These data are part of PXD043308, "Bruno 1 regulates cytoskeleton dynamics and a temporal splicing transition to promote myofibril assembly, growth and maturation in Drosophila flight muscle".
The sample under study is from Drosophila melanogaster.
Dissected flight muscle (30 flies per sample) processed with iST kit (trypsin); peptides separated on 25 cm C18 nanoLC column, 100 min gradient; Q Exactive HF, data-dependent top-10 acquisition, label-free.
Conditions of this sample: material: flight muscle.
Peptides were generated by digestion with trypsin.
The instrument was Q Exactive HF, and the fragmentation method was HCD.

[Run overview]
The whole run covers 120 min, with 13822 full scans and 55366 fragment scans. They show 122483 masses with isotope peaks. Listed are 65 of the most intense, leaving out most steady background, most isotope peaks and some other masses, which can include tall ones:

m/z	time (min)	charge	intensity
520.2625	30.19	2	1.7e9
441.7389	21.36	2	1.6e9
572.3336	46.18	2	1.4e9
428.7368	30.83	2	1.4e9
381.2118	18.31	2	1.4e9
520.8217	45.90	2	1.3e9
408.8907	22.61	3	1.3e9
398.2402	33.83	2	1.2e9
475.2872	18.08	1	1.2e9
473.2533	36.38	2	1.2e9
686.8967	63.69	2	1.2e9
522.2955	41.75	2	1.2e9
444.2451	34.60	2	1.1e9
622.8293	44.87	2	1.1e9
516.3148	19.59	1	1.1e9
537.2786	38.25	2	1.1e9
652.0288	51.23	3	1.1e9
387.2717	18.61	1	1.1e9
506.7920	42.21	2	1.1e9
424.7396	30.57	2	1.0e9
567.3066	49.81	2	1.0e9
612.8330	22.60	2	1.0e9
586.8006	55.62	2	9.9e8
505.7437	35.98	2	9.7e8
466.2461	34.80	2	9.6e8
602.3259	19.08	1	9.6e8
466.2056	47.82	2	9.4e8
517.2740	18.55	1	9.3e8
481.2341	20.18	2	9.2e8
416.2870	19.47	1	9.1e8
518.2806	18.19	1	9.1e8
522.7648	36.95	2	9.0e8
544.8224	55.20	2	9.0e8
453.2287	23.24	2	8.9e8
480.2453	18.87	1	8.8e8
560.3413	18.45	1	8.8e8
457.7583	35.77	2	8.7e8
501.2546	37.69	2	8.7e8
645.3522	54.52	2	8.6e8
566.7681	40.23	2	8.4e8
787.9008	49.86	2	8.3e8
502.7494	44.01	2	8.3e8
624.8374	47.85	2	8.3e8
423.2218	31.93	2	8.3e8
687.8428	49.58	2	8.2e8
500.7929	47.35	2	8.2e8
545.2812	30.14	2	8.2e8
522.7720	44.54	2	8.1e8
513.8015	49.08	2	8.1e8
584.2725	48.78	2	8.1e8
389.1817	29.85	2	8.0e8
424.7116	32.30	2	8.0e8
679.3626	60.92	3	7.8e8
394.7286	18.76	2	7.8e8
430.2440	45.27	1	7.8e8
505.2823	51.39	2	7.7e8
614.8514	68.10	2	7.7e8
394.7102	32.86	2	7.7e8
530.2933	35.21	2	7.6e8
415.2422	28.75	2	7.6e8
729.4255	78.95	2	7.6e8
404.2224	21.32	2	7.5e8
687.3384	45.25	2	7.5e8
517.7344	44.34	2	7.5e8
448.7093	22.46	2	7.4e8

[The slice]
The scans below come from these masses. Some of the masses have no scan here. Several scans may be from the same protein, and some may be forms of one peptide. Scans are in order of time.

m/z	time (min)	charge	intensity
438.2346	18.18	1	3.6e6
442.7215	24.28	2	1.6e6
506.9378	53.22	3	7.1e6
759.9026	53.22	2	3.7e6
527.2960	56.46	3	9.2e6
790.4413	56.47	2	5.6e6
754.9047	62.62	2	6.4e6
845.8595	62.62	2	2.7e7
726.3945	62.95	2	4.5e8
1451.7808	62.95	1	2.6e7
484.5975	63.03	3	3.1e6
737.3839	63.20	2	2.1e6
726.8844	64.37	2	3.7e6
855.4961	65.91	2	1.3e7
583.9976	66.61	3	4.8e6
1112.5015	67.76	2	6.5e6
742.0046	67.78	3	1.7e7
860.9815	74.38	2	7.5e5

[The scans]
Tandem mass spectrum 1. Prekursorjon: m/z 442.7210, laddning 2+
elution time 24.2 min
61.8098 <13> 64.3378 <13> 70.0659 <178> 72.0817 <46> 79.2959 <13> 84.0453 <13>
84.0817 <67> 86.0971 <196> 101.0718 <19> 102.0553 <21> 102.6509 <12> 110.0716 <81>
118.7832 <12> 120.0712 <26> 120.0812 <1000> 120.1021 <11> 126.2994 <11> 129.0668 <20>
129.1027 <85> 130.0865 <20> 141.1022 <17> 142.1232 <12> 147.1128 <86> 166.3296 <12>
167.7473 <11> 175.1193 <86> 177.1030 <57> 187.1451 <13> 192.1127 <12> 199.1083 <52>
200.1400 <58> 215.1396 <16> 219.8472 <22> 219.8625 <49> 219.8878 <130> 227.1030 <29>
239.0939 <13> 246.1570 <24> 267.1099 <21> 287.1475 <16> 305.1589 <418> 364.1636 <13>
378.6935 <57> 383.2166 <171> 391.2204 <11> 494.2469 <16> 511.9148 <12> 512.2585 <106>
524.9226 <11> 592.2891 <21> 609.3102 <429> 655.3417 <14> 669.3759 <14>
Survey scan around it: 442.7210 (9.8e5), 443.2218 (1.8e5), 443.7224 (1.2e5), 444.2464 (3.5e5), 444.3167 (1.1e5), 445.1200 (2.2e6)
Peptide candidates:
* AGFPEHAR (firm, 99%)
Fragment annotation: 70.07 -> immonium P | 84.05 -> immonium E-H2O | 101.07 -> a2 | 102.06 -> immonium E | 110.07 -> immonium H | 120.08 -> immonium F | 129.07 -> b2 | 175.12 -> y1 | 199.11 -> int PE-CO | 227.10 -> int PE | 246.16 -> y2 | 267.11 -> int EH | 305.16 -> y5++ | 364.16 -> int PEH | 378.69 -> y6++ | 383.22 -> y3 | 494.25 -> y4-H2O | 512.26 -> y4 | 592.29 -> y5-NH3 | 609.31 -> y5

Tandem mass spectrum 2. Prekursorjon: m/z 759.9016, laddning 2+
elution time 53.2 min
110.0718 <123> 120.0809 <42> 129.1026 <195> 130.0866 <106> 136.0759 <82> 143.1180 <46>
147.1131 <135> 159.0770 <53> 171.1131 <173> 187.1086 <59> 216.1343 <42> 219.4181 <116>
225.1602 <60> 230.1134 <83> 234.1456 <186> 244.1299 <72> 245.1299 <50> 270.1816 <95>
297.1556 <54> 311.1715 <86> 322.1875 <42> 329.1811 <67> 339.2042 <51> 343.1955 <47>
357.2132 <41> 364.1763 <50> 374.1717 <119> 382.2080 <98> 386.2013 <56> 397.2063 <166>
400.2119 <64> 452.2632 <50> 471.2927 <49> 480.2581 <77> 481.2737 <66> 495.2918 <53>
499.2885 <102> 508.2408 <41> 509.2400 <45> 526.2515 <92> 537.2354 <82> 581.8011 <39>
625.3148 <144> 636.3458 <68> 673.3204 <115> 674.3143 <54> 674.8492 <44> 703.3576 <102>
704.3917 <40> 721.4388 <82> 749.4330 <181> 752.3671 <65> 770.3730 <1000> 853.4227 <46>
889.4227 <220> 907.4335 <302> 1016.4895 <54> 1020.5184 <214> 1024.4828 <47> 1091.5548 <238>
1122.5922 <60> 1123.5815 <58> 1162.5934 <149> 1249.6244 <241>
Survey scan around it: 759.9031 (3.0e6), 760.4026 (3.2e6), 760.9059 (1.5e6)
Peptide candidates:
* LGVSAALHPFEYSK (firm, 99%)
Fragment annotation: 110.07 -> immonium H | 120.08 -> immonium F | 129.10 -> y1-H2O | 130.09 -> y1-NH3 | 136.08 -> immonium Y | 143.12 -> a2 | 147.11 -> y1 | 159.08 -> int SA | 171.11 -> b2 | 187.11 -> int VS | 216.13 -> y2-H2O | 230.11 -> int SAA | 234.15 -> y2 | 244.13 -> int GVS | 245.13 -> int PF | 270.18 -> b3 | 322.19 -> int ALH | 329.18 -> int VSAA | 339.20 -> b4-H2O | 343.20 -> int SAAL | 357.21 -> b4 | 374.17 -> int PFE | 397.21 -> y3 | 471.29 -> a6 | 481.27 -> b6-H2O | 499.29 -> b6 | 508.24 -> y4-H2O | 526.25 -> y4 | 537.24 -> int PFEY | 581.80 -> y10++ | 625.31 -> y11++ | 673.32 -> y5 | 674.85 -> y12++ | 703.36 -> y13++ | 721.44 -> a8 | 749.43 -> b8 | 752.37 -> y6-H2O | 770.37 -> y6 | 889.42 -> y7-H2O | 907.43 -> y7 | 1020.52 -> y8 | 1091.55 -> y9 | 1122.59 -> b11 | 1162.59 -> y10 | 1249.62 -> y11

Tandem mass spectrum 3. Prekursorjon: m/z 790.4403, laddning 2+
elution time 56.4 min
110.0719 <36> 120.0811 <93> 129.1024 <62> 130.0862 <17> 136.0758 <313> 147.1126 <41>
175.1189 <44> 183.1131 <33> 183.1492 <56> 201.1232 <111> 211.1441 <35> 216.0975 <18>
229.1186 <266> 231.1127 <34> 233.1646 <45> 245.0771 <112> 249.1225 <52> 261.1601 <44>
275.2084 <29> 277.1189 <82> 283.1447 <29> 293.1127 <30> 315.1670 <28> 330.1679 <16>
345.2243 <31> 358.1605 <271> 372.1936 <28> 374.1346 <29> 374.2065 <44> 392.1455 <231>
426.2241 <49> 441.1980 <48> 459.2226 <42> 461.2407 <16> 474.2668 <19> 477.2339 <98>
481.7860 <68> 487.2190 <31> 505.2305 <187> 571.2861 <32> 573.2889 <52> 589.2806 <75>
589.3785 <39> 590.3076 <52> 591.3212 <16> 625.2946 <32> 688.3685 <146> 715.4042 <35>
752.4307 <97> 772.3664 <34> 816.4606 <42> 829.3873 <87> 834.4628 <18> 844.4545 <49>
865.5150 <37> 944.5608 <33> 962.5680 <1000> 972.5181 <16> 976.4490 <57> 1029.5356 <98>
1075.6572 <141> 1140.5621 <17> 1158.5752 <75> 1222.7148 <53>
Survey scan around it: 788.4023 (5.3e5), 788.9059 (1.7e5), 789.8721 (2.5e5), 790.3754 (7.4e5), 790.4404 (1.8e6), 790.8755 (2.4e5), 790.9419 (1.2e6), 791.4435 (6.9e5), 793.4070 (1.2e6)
Peptide candidates:
* LDEFLPIYSQVKK (firm, 99%)
Fragment annotation: 120.08 -> immonium F | 129.10 -> y1-H2O | 130.09 -> y1-NH3 | 136.08 -> immonium Y | 147.11 -> y1 | 183.15 -> int LP-CO | 201.12 -> a2 | 211.14 -> int LP | 216.10 -> int SQ | 229.12 -> b2 | 233.16 -> int FL-CO | 245.08 -> int DE | 249.12 -> int EF-CO | 261.16 -> int FL | 275.21 -> y2 | 277.12 -> int EF | 315.17 -> int SQV | 330.17 -> a3 | 358.16 -> b3 | 374.13 -> int DEF-H2O | 374.21 -> int PIY | 392.15 -> int DEF | 461.24 -> int PIYS | 477.23 -> a4 | 481.79 -> y8++ | 487.22 -> b4-H2O | 505.23 -> b4 | 688.37 -> int PIYSQV | 752.43 -> y6 | 865.52 -> y7 | 944.56 -> y8-H2O | 962.57 -> y8 | 1075.66 -> y9 | 1222.71 -> y10

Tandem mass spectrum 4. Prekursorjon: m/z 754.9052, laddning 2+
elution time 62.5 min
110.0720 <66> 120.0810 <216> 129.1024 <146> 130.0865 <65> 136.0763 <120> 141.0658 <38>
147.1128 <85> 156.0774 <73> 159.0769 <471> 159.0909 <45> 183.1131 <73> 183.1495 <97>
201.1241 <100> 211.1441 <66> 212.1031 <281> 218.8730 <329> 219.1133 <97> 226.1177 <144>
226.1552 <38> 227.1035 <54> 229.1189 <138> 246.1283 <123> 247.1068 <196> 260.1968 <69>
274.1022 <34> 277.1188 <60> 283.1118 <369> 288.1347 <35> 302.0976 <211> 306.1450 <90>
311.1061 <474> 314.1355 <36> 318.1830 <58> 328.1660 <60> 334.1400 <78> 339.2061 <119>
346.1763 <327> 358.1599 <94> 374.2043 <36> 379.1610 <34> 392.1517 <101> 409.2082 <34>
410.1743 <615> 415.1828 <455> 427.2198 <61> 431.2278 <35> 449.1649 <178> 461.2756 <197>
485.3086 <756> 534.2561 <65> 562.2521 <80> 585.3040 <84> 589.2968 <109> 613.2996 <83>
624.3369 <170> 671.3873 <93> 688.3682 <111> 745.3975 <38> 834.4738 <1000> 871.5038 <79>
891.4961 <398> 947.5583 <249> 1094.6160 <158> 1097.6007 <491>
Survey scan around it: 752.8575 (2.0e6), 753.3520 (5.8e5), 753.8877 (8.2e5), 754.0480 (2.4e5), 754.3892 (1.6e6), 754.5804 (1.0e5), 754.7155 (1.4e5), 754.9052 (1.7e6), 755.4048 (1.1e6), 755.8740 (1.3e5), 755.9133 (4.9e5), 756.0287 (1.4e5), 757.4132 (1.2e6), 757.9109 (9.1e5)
Peptide candidates:
* LDE(cam)FLPIYSQVK (fair, 70%)
Fragment annotation: 120.08 -> immonium F | 129.10 -> y1-H2O | 130.09 -> y1-NH3 | 136.08 -> immonium Y | 147.11 -> y1 | 201.12 -> a2 | 229.12 -> b2 | 379.16 -> int YSQ | 415.18 -> b3 | 449.16 -> int DE(cam)F | 461.28 -> y4 | 534.26 -> a4 | 562.25 -> b4 | 589.30 -> int PIYSQ | 624.34 -> y5 | 688.37 -> int PIYSQV | 834.47 -> y7 | 947.56 -> y8

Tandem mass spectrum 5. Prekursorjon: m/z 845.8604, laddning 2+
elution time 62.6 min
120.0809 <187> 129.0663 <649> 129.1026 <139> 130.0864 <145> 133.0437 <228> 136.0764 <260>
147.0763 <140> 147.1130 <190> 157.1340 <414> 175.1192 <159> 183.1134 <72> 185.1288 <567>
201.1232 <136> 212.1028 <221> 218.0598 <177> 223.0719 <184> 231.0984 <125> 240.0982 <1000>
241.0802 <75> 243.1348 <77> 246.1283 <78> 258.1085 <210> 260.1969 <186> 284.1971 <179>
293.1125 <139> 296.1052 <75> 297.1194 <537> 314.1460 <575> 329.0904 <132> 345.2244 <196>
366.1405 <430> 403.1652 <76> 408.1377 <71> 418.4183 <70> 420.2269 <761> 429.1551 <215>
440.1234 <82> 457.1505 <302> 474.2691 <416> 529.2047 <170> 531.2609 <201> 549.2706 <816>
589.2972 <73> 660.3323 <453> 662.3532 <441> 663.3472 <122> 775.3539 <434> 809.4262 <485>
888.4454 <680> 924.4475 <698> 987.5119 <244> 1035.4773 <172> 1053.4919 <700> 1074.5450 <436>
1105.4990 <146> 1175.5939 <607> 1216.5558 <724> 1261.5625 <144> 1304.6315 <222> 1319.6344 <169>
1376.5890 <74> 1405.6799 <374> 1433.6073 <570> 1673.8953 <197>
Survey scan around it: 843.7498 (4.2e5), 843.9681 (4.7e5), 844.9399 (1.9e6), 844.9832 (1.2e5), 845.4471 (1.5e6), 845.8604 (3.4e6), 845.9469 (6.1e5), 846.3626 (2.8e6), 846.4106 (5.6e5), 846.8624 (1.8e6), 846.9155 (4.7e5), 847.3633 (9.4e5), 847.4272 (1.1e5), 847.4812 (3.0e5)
Peptide candidates:
* EQGC(cam)YEDFIEC(cam)LK (firm, 99%)
Fragment annotation: 120.08 -> immonium F | 129.10 -> y1-H2O | 130.09 -> y1-NH3 | 133.04 -> immonium C(cam) | 136.08 -> immonium Y | 147.11 -> y1 | 218.06 -> int GC(cam) | 240.10 -> b2-H2O | 241.08 -> b2-NH3 | 243.13 -> int IE | 258.11 -> b2 | 260.20 -> y2 | 293.11 -> int YE | 297.12 -> b3-H2O | 403.17 -> int IEC(cam) | 408.14 -> int YED | 420.23 -> y3 | 457.15 -> b4-H2O | 531.26 -> y4-H2O | 549.27 -> y4 | 662.35 -> y5 | 809.43 -> y6 | 924.45 -> y7 | 1035.48 -> y8-H2O | 1053.49 -> y8 | 1216.56 -> y9 | 1376.59 -> y10 | 1433.61 -> y11

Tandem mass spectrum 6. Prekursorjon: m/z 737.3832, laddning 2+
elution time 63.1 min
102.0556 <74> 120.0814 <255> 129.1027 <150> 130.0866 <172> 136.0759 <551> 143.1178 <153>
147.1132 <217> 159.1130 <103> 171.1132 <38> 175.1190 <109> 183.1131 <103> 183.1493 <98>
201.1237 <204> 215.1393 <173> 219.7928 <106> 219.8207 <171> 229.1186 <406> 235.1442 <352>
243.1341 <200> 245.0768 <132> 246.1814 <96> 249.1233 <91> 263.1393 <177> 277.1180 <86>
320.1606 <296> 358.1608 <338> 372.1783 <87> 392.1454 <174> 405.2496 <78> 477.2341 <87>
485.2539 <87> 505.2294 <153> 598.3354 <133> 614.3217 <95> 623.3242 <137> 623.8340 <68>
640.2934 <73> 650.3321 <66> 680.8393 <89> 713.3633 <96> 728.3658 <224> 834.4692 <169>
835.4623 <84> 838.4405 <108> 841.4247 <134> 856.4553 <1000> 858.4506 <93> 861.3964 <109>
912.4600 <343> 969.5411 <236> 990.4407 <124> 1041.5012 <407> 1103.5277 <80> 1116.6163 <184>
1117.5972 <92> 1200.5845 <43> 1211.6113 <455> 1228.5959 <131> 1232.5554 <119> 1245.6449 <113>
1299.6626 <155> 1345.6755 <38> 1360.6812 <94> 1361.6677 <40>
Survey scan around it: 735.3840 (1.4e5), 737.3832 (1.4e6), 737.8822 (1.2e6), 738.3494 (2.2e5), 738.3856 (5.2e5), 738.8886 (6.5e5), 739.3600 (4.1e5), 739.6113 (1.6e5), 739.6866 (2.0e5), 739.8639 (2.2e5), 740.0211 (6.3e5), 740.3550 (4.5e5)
Peptide candidates: no peptide assigned

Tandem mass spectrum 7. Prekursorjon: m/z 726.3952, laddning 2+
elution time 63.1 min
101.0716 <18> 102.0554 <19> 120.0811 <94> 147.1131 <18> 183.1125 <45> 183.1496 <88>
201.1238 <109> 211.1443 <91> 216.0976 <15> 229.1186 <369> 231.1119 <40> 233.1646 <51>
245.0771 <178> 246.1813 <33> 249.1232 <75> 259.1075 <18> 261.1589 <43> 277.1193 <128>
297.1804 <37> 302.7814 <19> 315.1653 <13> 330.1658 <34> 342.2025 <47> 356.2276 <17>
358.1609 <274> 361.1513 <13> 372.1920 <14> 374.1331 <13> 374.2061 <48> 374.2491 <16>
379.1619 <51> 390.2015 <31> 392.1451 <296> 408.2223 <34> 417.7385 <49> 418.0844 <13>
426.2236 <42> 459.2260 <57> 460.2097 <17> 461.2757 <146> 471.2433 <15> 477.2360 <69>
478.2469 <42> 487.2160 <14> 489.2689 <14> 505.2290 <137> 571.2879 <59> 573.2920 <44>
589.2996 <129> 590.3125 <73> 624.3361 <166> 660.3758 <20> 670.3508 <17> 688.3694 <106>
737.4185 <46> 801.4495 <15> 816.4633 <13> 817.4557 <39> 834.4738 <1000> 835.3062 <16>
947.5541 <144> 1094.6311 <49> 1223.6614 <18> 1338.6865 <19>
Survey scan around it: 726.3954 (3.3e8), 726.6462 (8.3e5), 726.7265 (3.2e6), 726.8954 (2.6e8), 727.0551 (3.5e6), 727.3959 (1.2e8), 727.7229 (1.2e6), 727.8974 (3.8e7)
Compared with scan 3, the neutral mass is about 128.09 Da lighter. Shared peaks include scan 3's b2, b3, b4 and y1. Shifted by that mass, divided by the ion's charge: that scan's y6 to 624.34 (y5 here), y7 to 737.42 (y6 here), y8 to 834.47 (y7 here), y8++ to 417.74 (y7++ here), y9 to 947.55 (y8 here).
Peptide candidates:
* LDEFLPIYSQVK (firm, 99%)
Fragment annotation: 101.07 -> immonium Q | 102.06 -> immonium E | 120.08 -> immonium F | 147.11 -> y1 | 183.15 -> int LP-CO | 201.12 -> a2 | 211.14 -> int LP | 216.10 -> int SQ | 229.12 -> b2 | 233.16 -> int FL-CO | 245.08 -> int DE | 246.18 -> y2 | 249.12 -> int EF-CO | 259.11 -> int EF-H2O | 261.16 -> int FL | 277.12 -> int EF | 315.17 -> int SQV | 330.17 -> a3 | 356.23 -> y3-H2O | 358.16 -> b3 | 361.15 -> int YSQ-H2O | 372.19 -> int EFL-H2O | 374.13 -> int DEF-H2O | 374.21 -> int PIY | 379.16 -> int YSQ | 390.20 -> int EFL | 392.15 -> int DEF | 417.74 -> y7++ | 461.28 -> y4 | 477.24 -> a4 | 487.22 -> b4-H2O | 505.23 -> b4 | 589.30 -> int PIYSQ | 624.34 -> y5 | 688.37 -> int PIYSQV | 737.42 -> y6 | 816.46 -> y7-H2O | 817.46 -> y7-NH3 | 834.47 -> y7 | 947.55 -> y8 | 1094.63 -> y9 | 1223.66 -> y10 | 1338.69 -> y11

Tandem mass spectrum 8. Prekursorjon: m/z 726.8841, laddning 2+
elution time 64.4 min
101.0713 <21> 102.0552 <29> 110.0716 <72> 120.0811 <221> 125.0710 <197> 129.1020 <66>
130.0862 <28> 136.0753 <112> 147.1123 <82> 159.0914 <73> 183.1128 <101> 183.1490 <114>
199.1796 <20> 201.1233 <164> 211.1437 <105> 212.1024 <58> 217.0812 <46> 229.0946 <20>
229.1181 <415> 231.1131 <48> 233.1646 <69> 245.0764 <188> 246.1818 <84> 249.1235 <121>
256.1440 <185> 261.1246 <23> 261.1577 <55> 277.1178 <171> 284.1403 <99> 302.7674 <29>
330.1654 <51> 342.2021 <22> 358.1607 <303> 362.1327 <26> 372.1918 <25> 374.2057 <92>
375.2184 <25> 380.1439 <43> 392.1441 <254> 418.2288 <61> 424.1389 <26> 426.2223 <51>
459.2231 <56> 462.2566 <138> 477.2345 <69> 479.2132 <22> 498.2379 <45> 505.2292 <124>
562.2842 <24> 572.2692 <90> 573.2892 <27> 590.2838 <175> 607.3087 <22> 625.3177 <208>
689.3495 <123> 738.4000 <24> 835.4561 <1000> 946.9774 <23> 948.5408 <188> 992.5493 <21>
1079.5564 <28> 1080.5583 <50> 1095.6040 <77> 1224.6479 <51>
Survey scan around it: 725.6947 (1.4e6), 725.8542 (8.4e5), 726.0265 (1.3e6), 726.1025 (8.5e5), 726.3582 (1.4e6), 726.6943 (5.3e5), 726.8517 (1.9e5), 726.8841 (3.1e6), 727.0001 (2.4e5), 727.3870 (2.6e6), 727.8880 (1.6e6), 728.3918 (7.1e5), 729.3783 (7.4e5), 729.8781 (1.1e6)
Compared with scan 7, this peptide measures about 0.98 Da heavier. Recurring here: scan 7's b2, b3, b4, y1 and y2. Shifted by that mass, divided by the ion's charge: that scan's y4 to 462.26, y5 to 625.32, y6 to 738.40, y7 to 835.46, y7++ to 418.23.
Peptide candidates:
* LDEFLPIYSQ(deam)VK (firm, 98%)
Fragment annotation: 102.06 -> immonium E | 120.08 -> immonium F | 129.10 -> y1-H2O | 130.09 -> y1-NH3 | 136.08 -> immonium Y | 147.11 -> y1 | 183.15 -> int LP-CO | 201.12 -> a2 | 211.14 -> int LP | 217.08 -> int SQ(deam) | 229.12 -> b2 | 233.16 -> int FL-CO | 245.08 -> int DE | 246.18 -> y2 | 249.12 -> int EF-CO | 261.16 -> int FL | 277.12 -> int EF | 330.17 -> a3 | 358.16 -> b3 | 362.13 -> int YSQ(deam)-H2O | 374.21 -> int PIY | 375.22 -> y3 | 380.14 -> int YSQ(deam) | 392.14 -> int DEF | 418.23 -> y7++ | 462.26 -> y4 | 477.23 -> a4 | 479.21 -> int YSQ(deam)V | 505.23 -> b4 | 590.28 -> int PIYSQ(deam) | 607.31 -> y5-H2O | 625.32 -> y5 | 689.35 -> int PIYSQ(deam)V | 738.40 -> y6 | 835.46 -> y7 | 948.54 -> y8 | 1095.60 -> y9 | 1224.65 -> y10

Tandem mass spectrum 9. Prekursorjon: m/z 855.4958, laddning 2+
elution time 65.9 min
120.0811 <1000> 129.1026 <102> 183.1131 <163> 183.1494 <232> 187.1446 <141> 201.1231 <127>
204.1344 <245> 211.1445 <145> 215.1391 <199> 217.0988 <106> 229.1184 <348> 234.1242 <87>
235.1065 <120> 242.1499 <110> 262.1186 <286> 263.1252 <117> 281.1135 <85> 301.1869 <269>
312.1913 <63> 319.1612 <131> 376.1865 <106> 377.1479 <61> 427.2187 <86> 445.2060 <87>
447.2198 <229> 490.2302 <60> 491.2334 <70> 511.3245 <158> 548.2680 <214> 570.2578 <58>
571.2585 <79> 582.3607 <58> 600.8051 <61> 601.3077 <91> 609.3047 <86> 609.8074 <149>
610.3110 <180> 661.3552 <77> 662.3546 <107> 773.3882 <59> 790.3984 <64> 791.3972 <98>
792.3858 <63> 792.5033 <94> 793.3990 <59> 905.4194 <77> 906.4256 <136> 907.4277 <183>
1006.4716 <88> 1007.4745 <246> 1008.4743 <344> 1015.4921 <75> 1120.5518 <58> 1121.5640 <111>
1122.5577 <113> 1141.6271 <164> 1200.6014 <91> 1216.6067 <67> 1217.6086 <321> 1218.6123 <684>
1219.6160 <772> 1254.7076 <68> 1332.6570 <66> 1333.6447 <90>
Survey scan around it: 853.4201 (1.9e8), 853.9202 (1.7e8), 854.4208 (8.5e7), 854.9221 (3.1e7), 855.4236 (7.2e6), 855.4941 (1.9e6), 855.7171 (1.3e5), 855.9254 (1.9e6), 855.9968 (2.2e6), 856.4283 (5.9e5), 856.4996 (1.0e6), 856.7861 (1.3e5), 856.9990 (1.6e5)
Peptide candidates:
* TLIQLGYEPIAPLPGK (good, 90%)
Fragment annotation: 129.10 -> y1-H2O | 187.14 -> a2 | 204.13 -> y2 | 215.14 -> b2 | 301.19 -> y3 | 511.32 -> y5 | 582.36 -> y6 | 792.50 -> y8 | 1141.63 -> y11 | 1254.71 -> y12

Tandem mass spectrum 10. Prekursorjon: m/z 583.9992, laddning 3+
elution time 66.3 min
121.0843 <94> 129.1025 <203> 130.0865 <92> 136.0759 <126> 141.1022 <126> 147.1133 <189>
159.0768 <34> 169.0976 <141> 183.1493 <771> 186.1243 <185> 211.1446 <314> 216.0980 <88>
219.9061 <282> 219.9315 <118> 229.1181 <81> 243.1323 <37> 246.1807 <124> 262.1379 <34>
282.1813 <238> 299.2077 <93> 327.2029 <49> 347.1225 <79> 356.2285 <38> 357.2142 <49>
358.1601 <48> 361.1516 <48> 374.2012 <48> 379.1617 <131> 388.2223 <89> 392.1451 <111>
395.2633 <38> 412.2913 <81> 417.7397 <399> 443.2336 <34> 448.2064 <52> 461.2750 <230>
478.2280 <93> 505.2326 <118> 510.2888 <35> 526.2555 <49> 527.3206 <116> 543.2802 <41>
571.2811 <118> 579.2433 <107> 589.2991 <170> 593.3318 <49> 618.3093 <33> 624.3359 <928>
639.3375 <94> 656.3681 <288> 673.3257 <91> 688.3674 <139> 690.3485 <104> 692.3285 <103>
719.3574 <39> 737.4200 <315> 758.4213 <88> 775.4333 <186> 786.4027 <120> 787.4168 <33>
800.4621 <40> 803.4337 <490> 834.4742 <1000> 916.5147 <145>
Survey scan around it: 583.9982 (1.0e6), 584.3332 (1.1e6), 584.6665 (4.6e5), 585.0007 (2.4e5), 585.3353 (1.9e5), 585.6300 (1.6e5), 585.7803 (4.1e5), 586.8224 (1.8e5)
Against scan 7, this peptide measures about 298.20 Da heavier. Shared peaks include that scan's y1, y2, y4, y5, y6, y7 and y7++. Shifted by that mass: that scan's b2 to 527.32 (b4 here), b3 to 656.37 (b5 here), b4 to 803.43 (b6 here).
Peptide candidates:
* IK(cam)LDEFLPIYSQVK (tentative, 60%)
* (cam)-IKLDEFLPIYSQVK (speculative, 10%)
Too few site-determining ions to place the modification firmly.
Fragment annotation (top candidate): 129.10 -> y1-H2O | 130.09 -> y1-NH3 | 136.08 -> immonium Y | 141.10 -> b2-H2O++ | 147.11 -> y1 | 183.15 -> int LP-CO | 211.14 -> int LP | 216.10 -> int SQ | 229.12 -> int LD | 246.18 -> y2 | 282.18 -> b2-NH3 | 299.21 -> b2 | 356.23 -> y3-H2O | 357.21 -> y3-NH3 | 358.16 -> int LDE | 361.15 -> int YSQ-H2O | 379.16 -> int YSQ | 392.15 -> int DEF | 395.26 -> b3-NH3 | 412.29 -> b3 | 417.74 -> y7++ | 461.28 -> y4 | 478.23 -> int YSQV | 505.23 -> int LDEF | 510.29 -> b4-NH3 | 527.32 -> b4 | 543.28 -> int K(cam)LDE | 589.30 -> int PIYSQ | 624.34 -> y5 | 639.34 -> b5-NH3 | 656.37 -> b5 | 688.37 -> int PIYSQV | 737.42 -> y6 | 775.43 -> a6 | 786.40 -> b6-NH3 | 803.43 -> b6 | 834.47 -> y7 | 916.51 -> b7

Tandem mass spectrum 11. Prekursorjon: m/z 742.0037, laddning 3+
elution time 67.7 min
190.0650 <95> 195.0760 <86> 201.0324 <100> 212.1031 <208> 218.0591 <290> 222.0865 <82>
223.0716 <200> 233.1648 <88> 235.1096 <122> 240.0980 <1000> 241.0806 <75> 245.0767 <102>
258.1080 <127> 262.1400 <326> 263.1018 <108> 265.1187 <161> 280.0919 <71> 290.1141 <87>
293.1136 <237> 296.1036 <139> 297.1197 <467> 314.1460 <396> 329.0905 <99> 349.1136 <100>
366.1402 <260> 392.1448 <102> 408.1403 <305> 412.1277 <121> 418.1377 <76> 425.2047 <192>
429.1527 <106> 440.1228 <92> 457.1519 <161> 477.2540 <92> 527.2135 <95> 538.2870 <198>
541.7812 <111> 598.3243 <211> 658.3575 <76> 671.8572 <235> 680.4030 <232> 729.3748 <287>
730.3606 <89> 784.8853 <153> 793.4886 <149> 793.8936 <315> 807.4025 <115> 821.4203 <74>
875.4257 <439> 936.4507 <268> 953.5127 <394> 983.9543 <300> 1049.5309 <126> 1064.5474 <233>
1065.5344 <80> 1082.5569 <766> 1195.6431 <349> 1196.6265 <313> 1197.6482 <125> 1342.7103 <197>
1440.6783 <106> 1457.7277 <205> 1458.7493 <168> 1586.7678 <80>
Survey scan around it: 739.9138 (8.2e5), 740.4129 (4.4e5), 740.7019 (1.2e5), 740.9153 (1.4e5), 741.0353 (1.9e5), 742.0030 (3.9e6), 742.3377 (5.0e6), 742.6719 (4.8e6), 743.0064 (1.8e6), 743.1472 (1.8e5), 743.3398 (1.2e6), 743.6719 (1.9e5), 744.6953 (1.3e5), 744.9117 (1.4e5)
Relative to scan 5, this peptide measures about 533.28 Da heavier. The peaks in common include that scan's b2. Shifted by that mass: that scan's y1 to 680.40 (y5 here), y2 to 793.49 (y6 here), y3 to 953.51 (y7 here), y4 to 1082.56 (y8 here), y5 to 1195.64 (y9 here).
Peptide candidates:
* EQGC(cam)YEDFIEC(cam)LK(me)LYDK (good, 90%)
Fragment annotation: 190.07 -> int GC(cam)-CO | 218.06 -> int GC(cam) | 235.11 -> int DF-CO | 240.10 -> b2-H2O | 241.08 -> b2-NH3 | 245.08 -> int ED | 258.11 -> b2 | 262.14 -> y2 | 263.10 -> int DF | 265.12 -> int YE-CO | 293.11 -> int YE | 297.12 -> b3-H2O | 392.14 -> int EDF | 408.14 -> int YED | 425.20 -> y3 | 457.15 -> b4-H2O | 477.25 -> y7++ | 538.29 -> y4 | 541.78 -> y8++ | 598.32 -> y9++ | 671.86 -> y10++ | 680.40 -> y5 | 729.37 -> y11++ | 784.89 -> y12-H2O++ | 793.49 -> y6 | 793.89 -> y12++ | 875.43 -> y13++ | 953.51 -> y7 | 983.95 -> y15++ | 1064.55 -> y8-H2O | 1065.53 -> y8-NH3 | 1082.56 -> y8 | 1195.64 -> y9 | 1342.71 -> y10 | 1457.73 -> y11 | 1586.77 -> y12

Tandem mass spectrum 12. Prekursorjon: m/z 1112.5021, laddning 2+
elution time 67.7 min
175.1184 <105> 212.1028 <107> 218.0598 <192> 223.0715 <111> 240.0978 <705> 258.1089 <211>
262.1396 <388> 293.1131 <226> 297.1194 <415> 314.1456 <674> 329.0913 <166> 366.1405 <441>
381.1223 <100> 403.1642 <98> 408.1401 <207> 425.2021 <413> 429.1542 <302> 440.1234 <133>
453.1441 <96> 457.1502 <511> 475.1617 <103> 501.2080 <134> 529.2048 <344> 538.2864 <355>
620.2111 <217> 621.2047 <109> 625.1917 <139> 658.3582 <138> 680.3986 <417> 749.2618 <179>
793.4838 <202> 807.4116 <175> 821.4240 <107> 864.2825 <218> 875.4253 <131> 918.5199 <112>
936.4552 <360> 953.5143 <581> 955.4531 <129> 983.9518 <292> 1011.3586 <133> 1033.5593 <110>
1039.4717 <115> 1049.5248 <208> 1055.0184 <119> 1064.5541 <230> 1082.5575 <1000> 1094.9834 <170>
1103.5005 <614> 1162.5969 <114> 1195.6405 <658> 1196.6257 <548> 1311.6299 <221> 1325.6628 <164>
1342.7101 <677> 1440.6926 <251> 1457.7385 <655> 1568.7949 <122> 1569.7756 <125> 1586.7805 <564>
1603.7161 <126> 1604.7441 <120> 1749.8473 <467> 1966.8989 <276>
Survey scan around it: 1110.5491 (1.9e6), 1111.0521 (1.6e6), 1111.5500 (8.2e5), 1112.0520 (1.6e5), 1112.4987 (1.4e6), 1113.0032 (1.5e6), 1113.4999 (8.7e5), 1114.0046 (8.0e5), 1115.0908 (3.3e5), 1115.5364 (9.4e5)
The same neutral mass as scan 11, in a different charge state and at about the same time. Shared peaks include that scan's y7, y8, y9, y10, y11, y12, y13++ and y15++.
Peptide candidates:
* EQGC(cam)YEDFIEC(cam)LK(me)LYDK (good, 90%)
Fragment annotation: 218.06 -> int GC(cam) | 240.10 -> b2-H2O | 258.11 -> b2 | 262.14 -> y2 | 293.11 -> int YE | 297.12 -> b3-H2O | 381.12 -> int GC(cam)Y | 403.16 -> int IEC(cam) | 408.14 -> int YED | 425.20 -> y3 | 453.14 -> int C(cam)YE | 457.15 -> b4-H2O | 475.16 -> b4 | 538.29 -> y4 | 620.21 -> b5-H2O | 621.20 -> b5-NH3 | 680.40 -> y5 | 749.26 -> b6-H2O | 793.48 -> y6 | 864.28 -> b7-H2O | 875.43 -> y13++ | 953.51 -> y7 | 983.95 -> y15++ | 1011.36 -> b8-H2O | 1039.47 -> y16-NH3++ | 1064.55 -> y8-H2O | 1082.56 -> y8 | 1103.50 -> precursor-H2O++ | 1195.64 -> y9 | 1342.71 -> y10 | 1457.74 -> y11 | 1586.78 -> y12 | 1749.85 -> y13 | 1966.90 -> y15

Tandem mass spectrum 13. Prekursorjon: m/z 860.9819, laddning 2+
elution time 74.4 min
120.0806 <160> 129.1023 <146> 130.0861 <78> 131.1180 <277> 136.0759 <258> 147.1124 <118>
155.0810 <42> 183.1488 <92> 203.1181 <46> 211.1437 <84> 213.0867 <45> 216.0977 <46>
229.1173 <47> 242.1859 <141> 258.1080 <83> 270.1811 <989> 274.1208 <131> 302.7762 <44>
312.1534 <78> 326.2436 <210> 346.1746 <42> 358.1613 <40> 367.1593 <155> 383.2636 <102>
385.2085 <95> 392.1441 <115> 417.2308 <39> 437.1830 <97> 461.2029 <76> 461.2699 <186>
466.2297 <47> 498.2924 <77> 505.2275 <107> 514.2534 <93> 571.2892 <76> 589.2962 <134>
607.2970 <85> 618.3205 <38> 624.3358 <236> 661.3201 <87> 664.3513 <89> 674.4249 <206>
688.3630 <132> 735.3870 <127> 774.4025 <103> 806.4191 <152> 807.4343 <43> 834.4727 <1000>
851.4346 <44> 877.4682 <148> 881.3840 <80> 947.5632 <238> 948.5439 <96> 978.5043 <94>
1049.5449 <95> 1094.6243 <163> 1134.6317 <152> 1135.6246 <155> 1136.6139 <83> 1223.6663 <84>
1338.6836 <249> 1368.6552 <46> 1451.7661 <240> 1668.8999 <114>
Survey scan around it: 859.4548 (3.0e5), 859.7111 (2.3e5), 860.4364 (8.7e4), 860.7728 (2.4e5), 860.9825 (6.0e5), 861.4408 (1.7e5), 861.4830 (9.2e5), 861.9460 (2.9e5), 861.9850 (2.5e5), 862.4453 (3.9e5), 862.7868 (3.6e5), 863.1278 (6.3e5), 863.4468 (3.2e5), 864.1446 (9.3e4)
Compared with scan 7, this peptide measures about 269.17 Da heavier. Shared peaks include scan 7's y1, y4, y5, y7, y8, y9, y10 and y11. Moved by the same mass: that scan's b2 to 498.29 (b4 here), b4 to 774.40 (b6 here).
Peptide candidates:
* IK(fo)LDEFLPIYSQVK (good, 85%)
Fragment annotation: 120.08 -> immonium F | 129.10 -> y1-H2O | 130.09 -> y1-NH3 | 136.08 -> immonium Y | 147.11 -> y1 | 183.15 -> int LP-CO | 211.14 -> int LP | 216.10 -> int SQ | 229.12 -> int LD | 242.19 -> a2 | 270.18 -> b2 | 358.16 -> int LDE | 383.26 -> b3 | 385.21 -> int K(fo)LD | 392.14 -> int DEF | 461.27 -> y4 | 498.29 -> b4 | 505.23 -> int LDEF | 514.25 -> int K(fo)LDE | 589.30 -> int PIYSQ | 624.34 -> y5 | 688.36 -> int PIYSQV | 774.40 -> b6 | 834.47 -> y7 | 947.56 -> y8 | 1094.62 -> y9 | 1223.67 -> y10 | 1338.68 -> y11 | 1451.77 -> y12

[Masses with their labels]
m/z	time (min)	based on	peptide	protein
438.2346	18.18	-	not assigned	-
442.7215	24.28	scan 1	AGFPEHAR	Mtch
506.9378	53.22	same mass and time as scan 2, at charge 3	LGVSAALHPFEYSK	Mtch
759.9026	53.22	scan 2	LGVSAALHPFEYSK	Mtch
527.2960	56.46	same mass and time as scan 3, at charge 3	LDEFLPIYSQVKK	Mlc1
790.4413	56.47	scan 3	LDEFLPIYSQVKK	Mlc1
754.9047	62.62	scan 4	LDE(cam)FLPIYSQVK (uncertain)	Mlc1, if the peptide is right
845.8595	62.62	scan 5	EQGC(cam)YEDFIEC(cam)LK	Mlc1
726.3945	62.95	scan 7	LDEFLPIYSQVK	Mlc1
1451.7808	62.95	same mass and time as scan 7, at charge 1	LDEFLPIYSQVK	Mlc1
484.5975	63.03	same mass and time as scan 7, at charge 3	LDEFLPIYSQVK	Mlc1
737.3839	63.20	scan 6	not assigned	-
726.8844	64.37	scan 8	LDEFLPIYSQ(deam)VK	Mlc1
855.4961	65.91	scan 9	TLIQLGYEPIAPLPGK	Mtch
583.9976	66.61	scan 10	IK(cam)LDEFLPIYSQVK (uncertain)	Mlc1, if the peptide is right
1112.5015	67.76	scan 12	EQGC(cam)YEDFIEC(cam)LK(me)LYDK	Mlc1
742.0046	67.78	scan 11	EQGC(cam)YEDFIEC(cam)LK(me)LYDK	Mlc1
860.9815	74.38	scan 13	IK(fo)LDEFLPIYSQVK	Mlc1

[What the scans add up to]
- Scans 1, 2 and 9: 3 peptides of LD43650p (Mtch, Q9V3Y4). These scans cover residues 2-9 and 25-54 of its 316 residues.
- Scans 3, 5, 7, 8, 11, 12 and 13: 5 peptides of Myosin light chain alkali (Mlc1, P06742). These scans cover residues 61-75 and 78-94 of its 155 residues. Scans 4 and 10 may belong here too.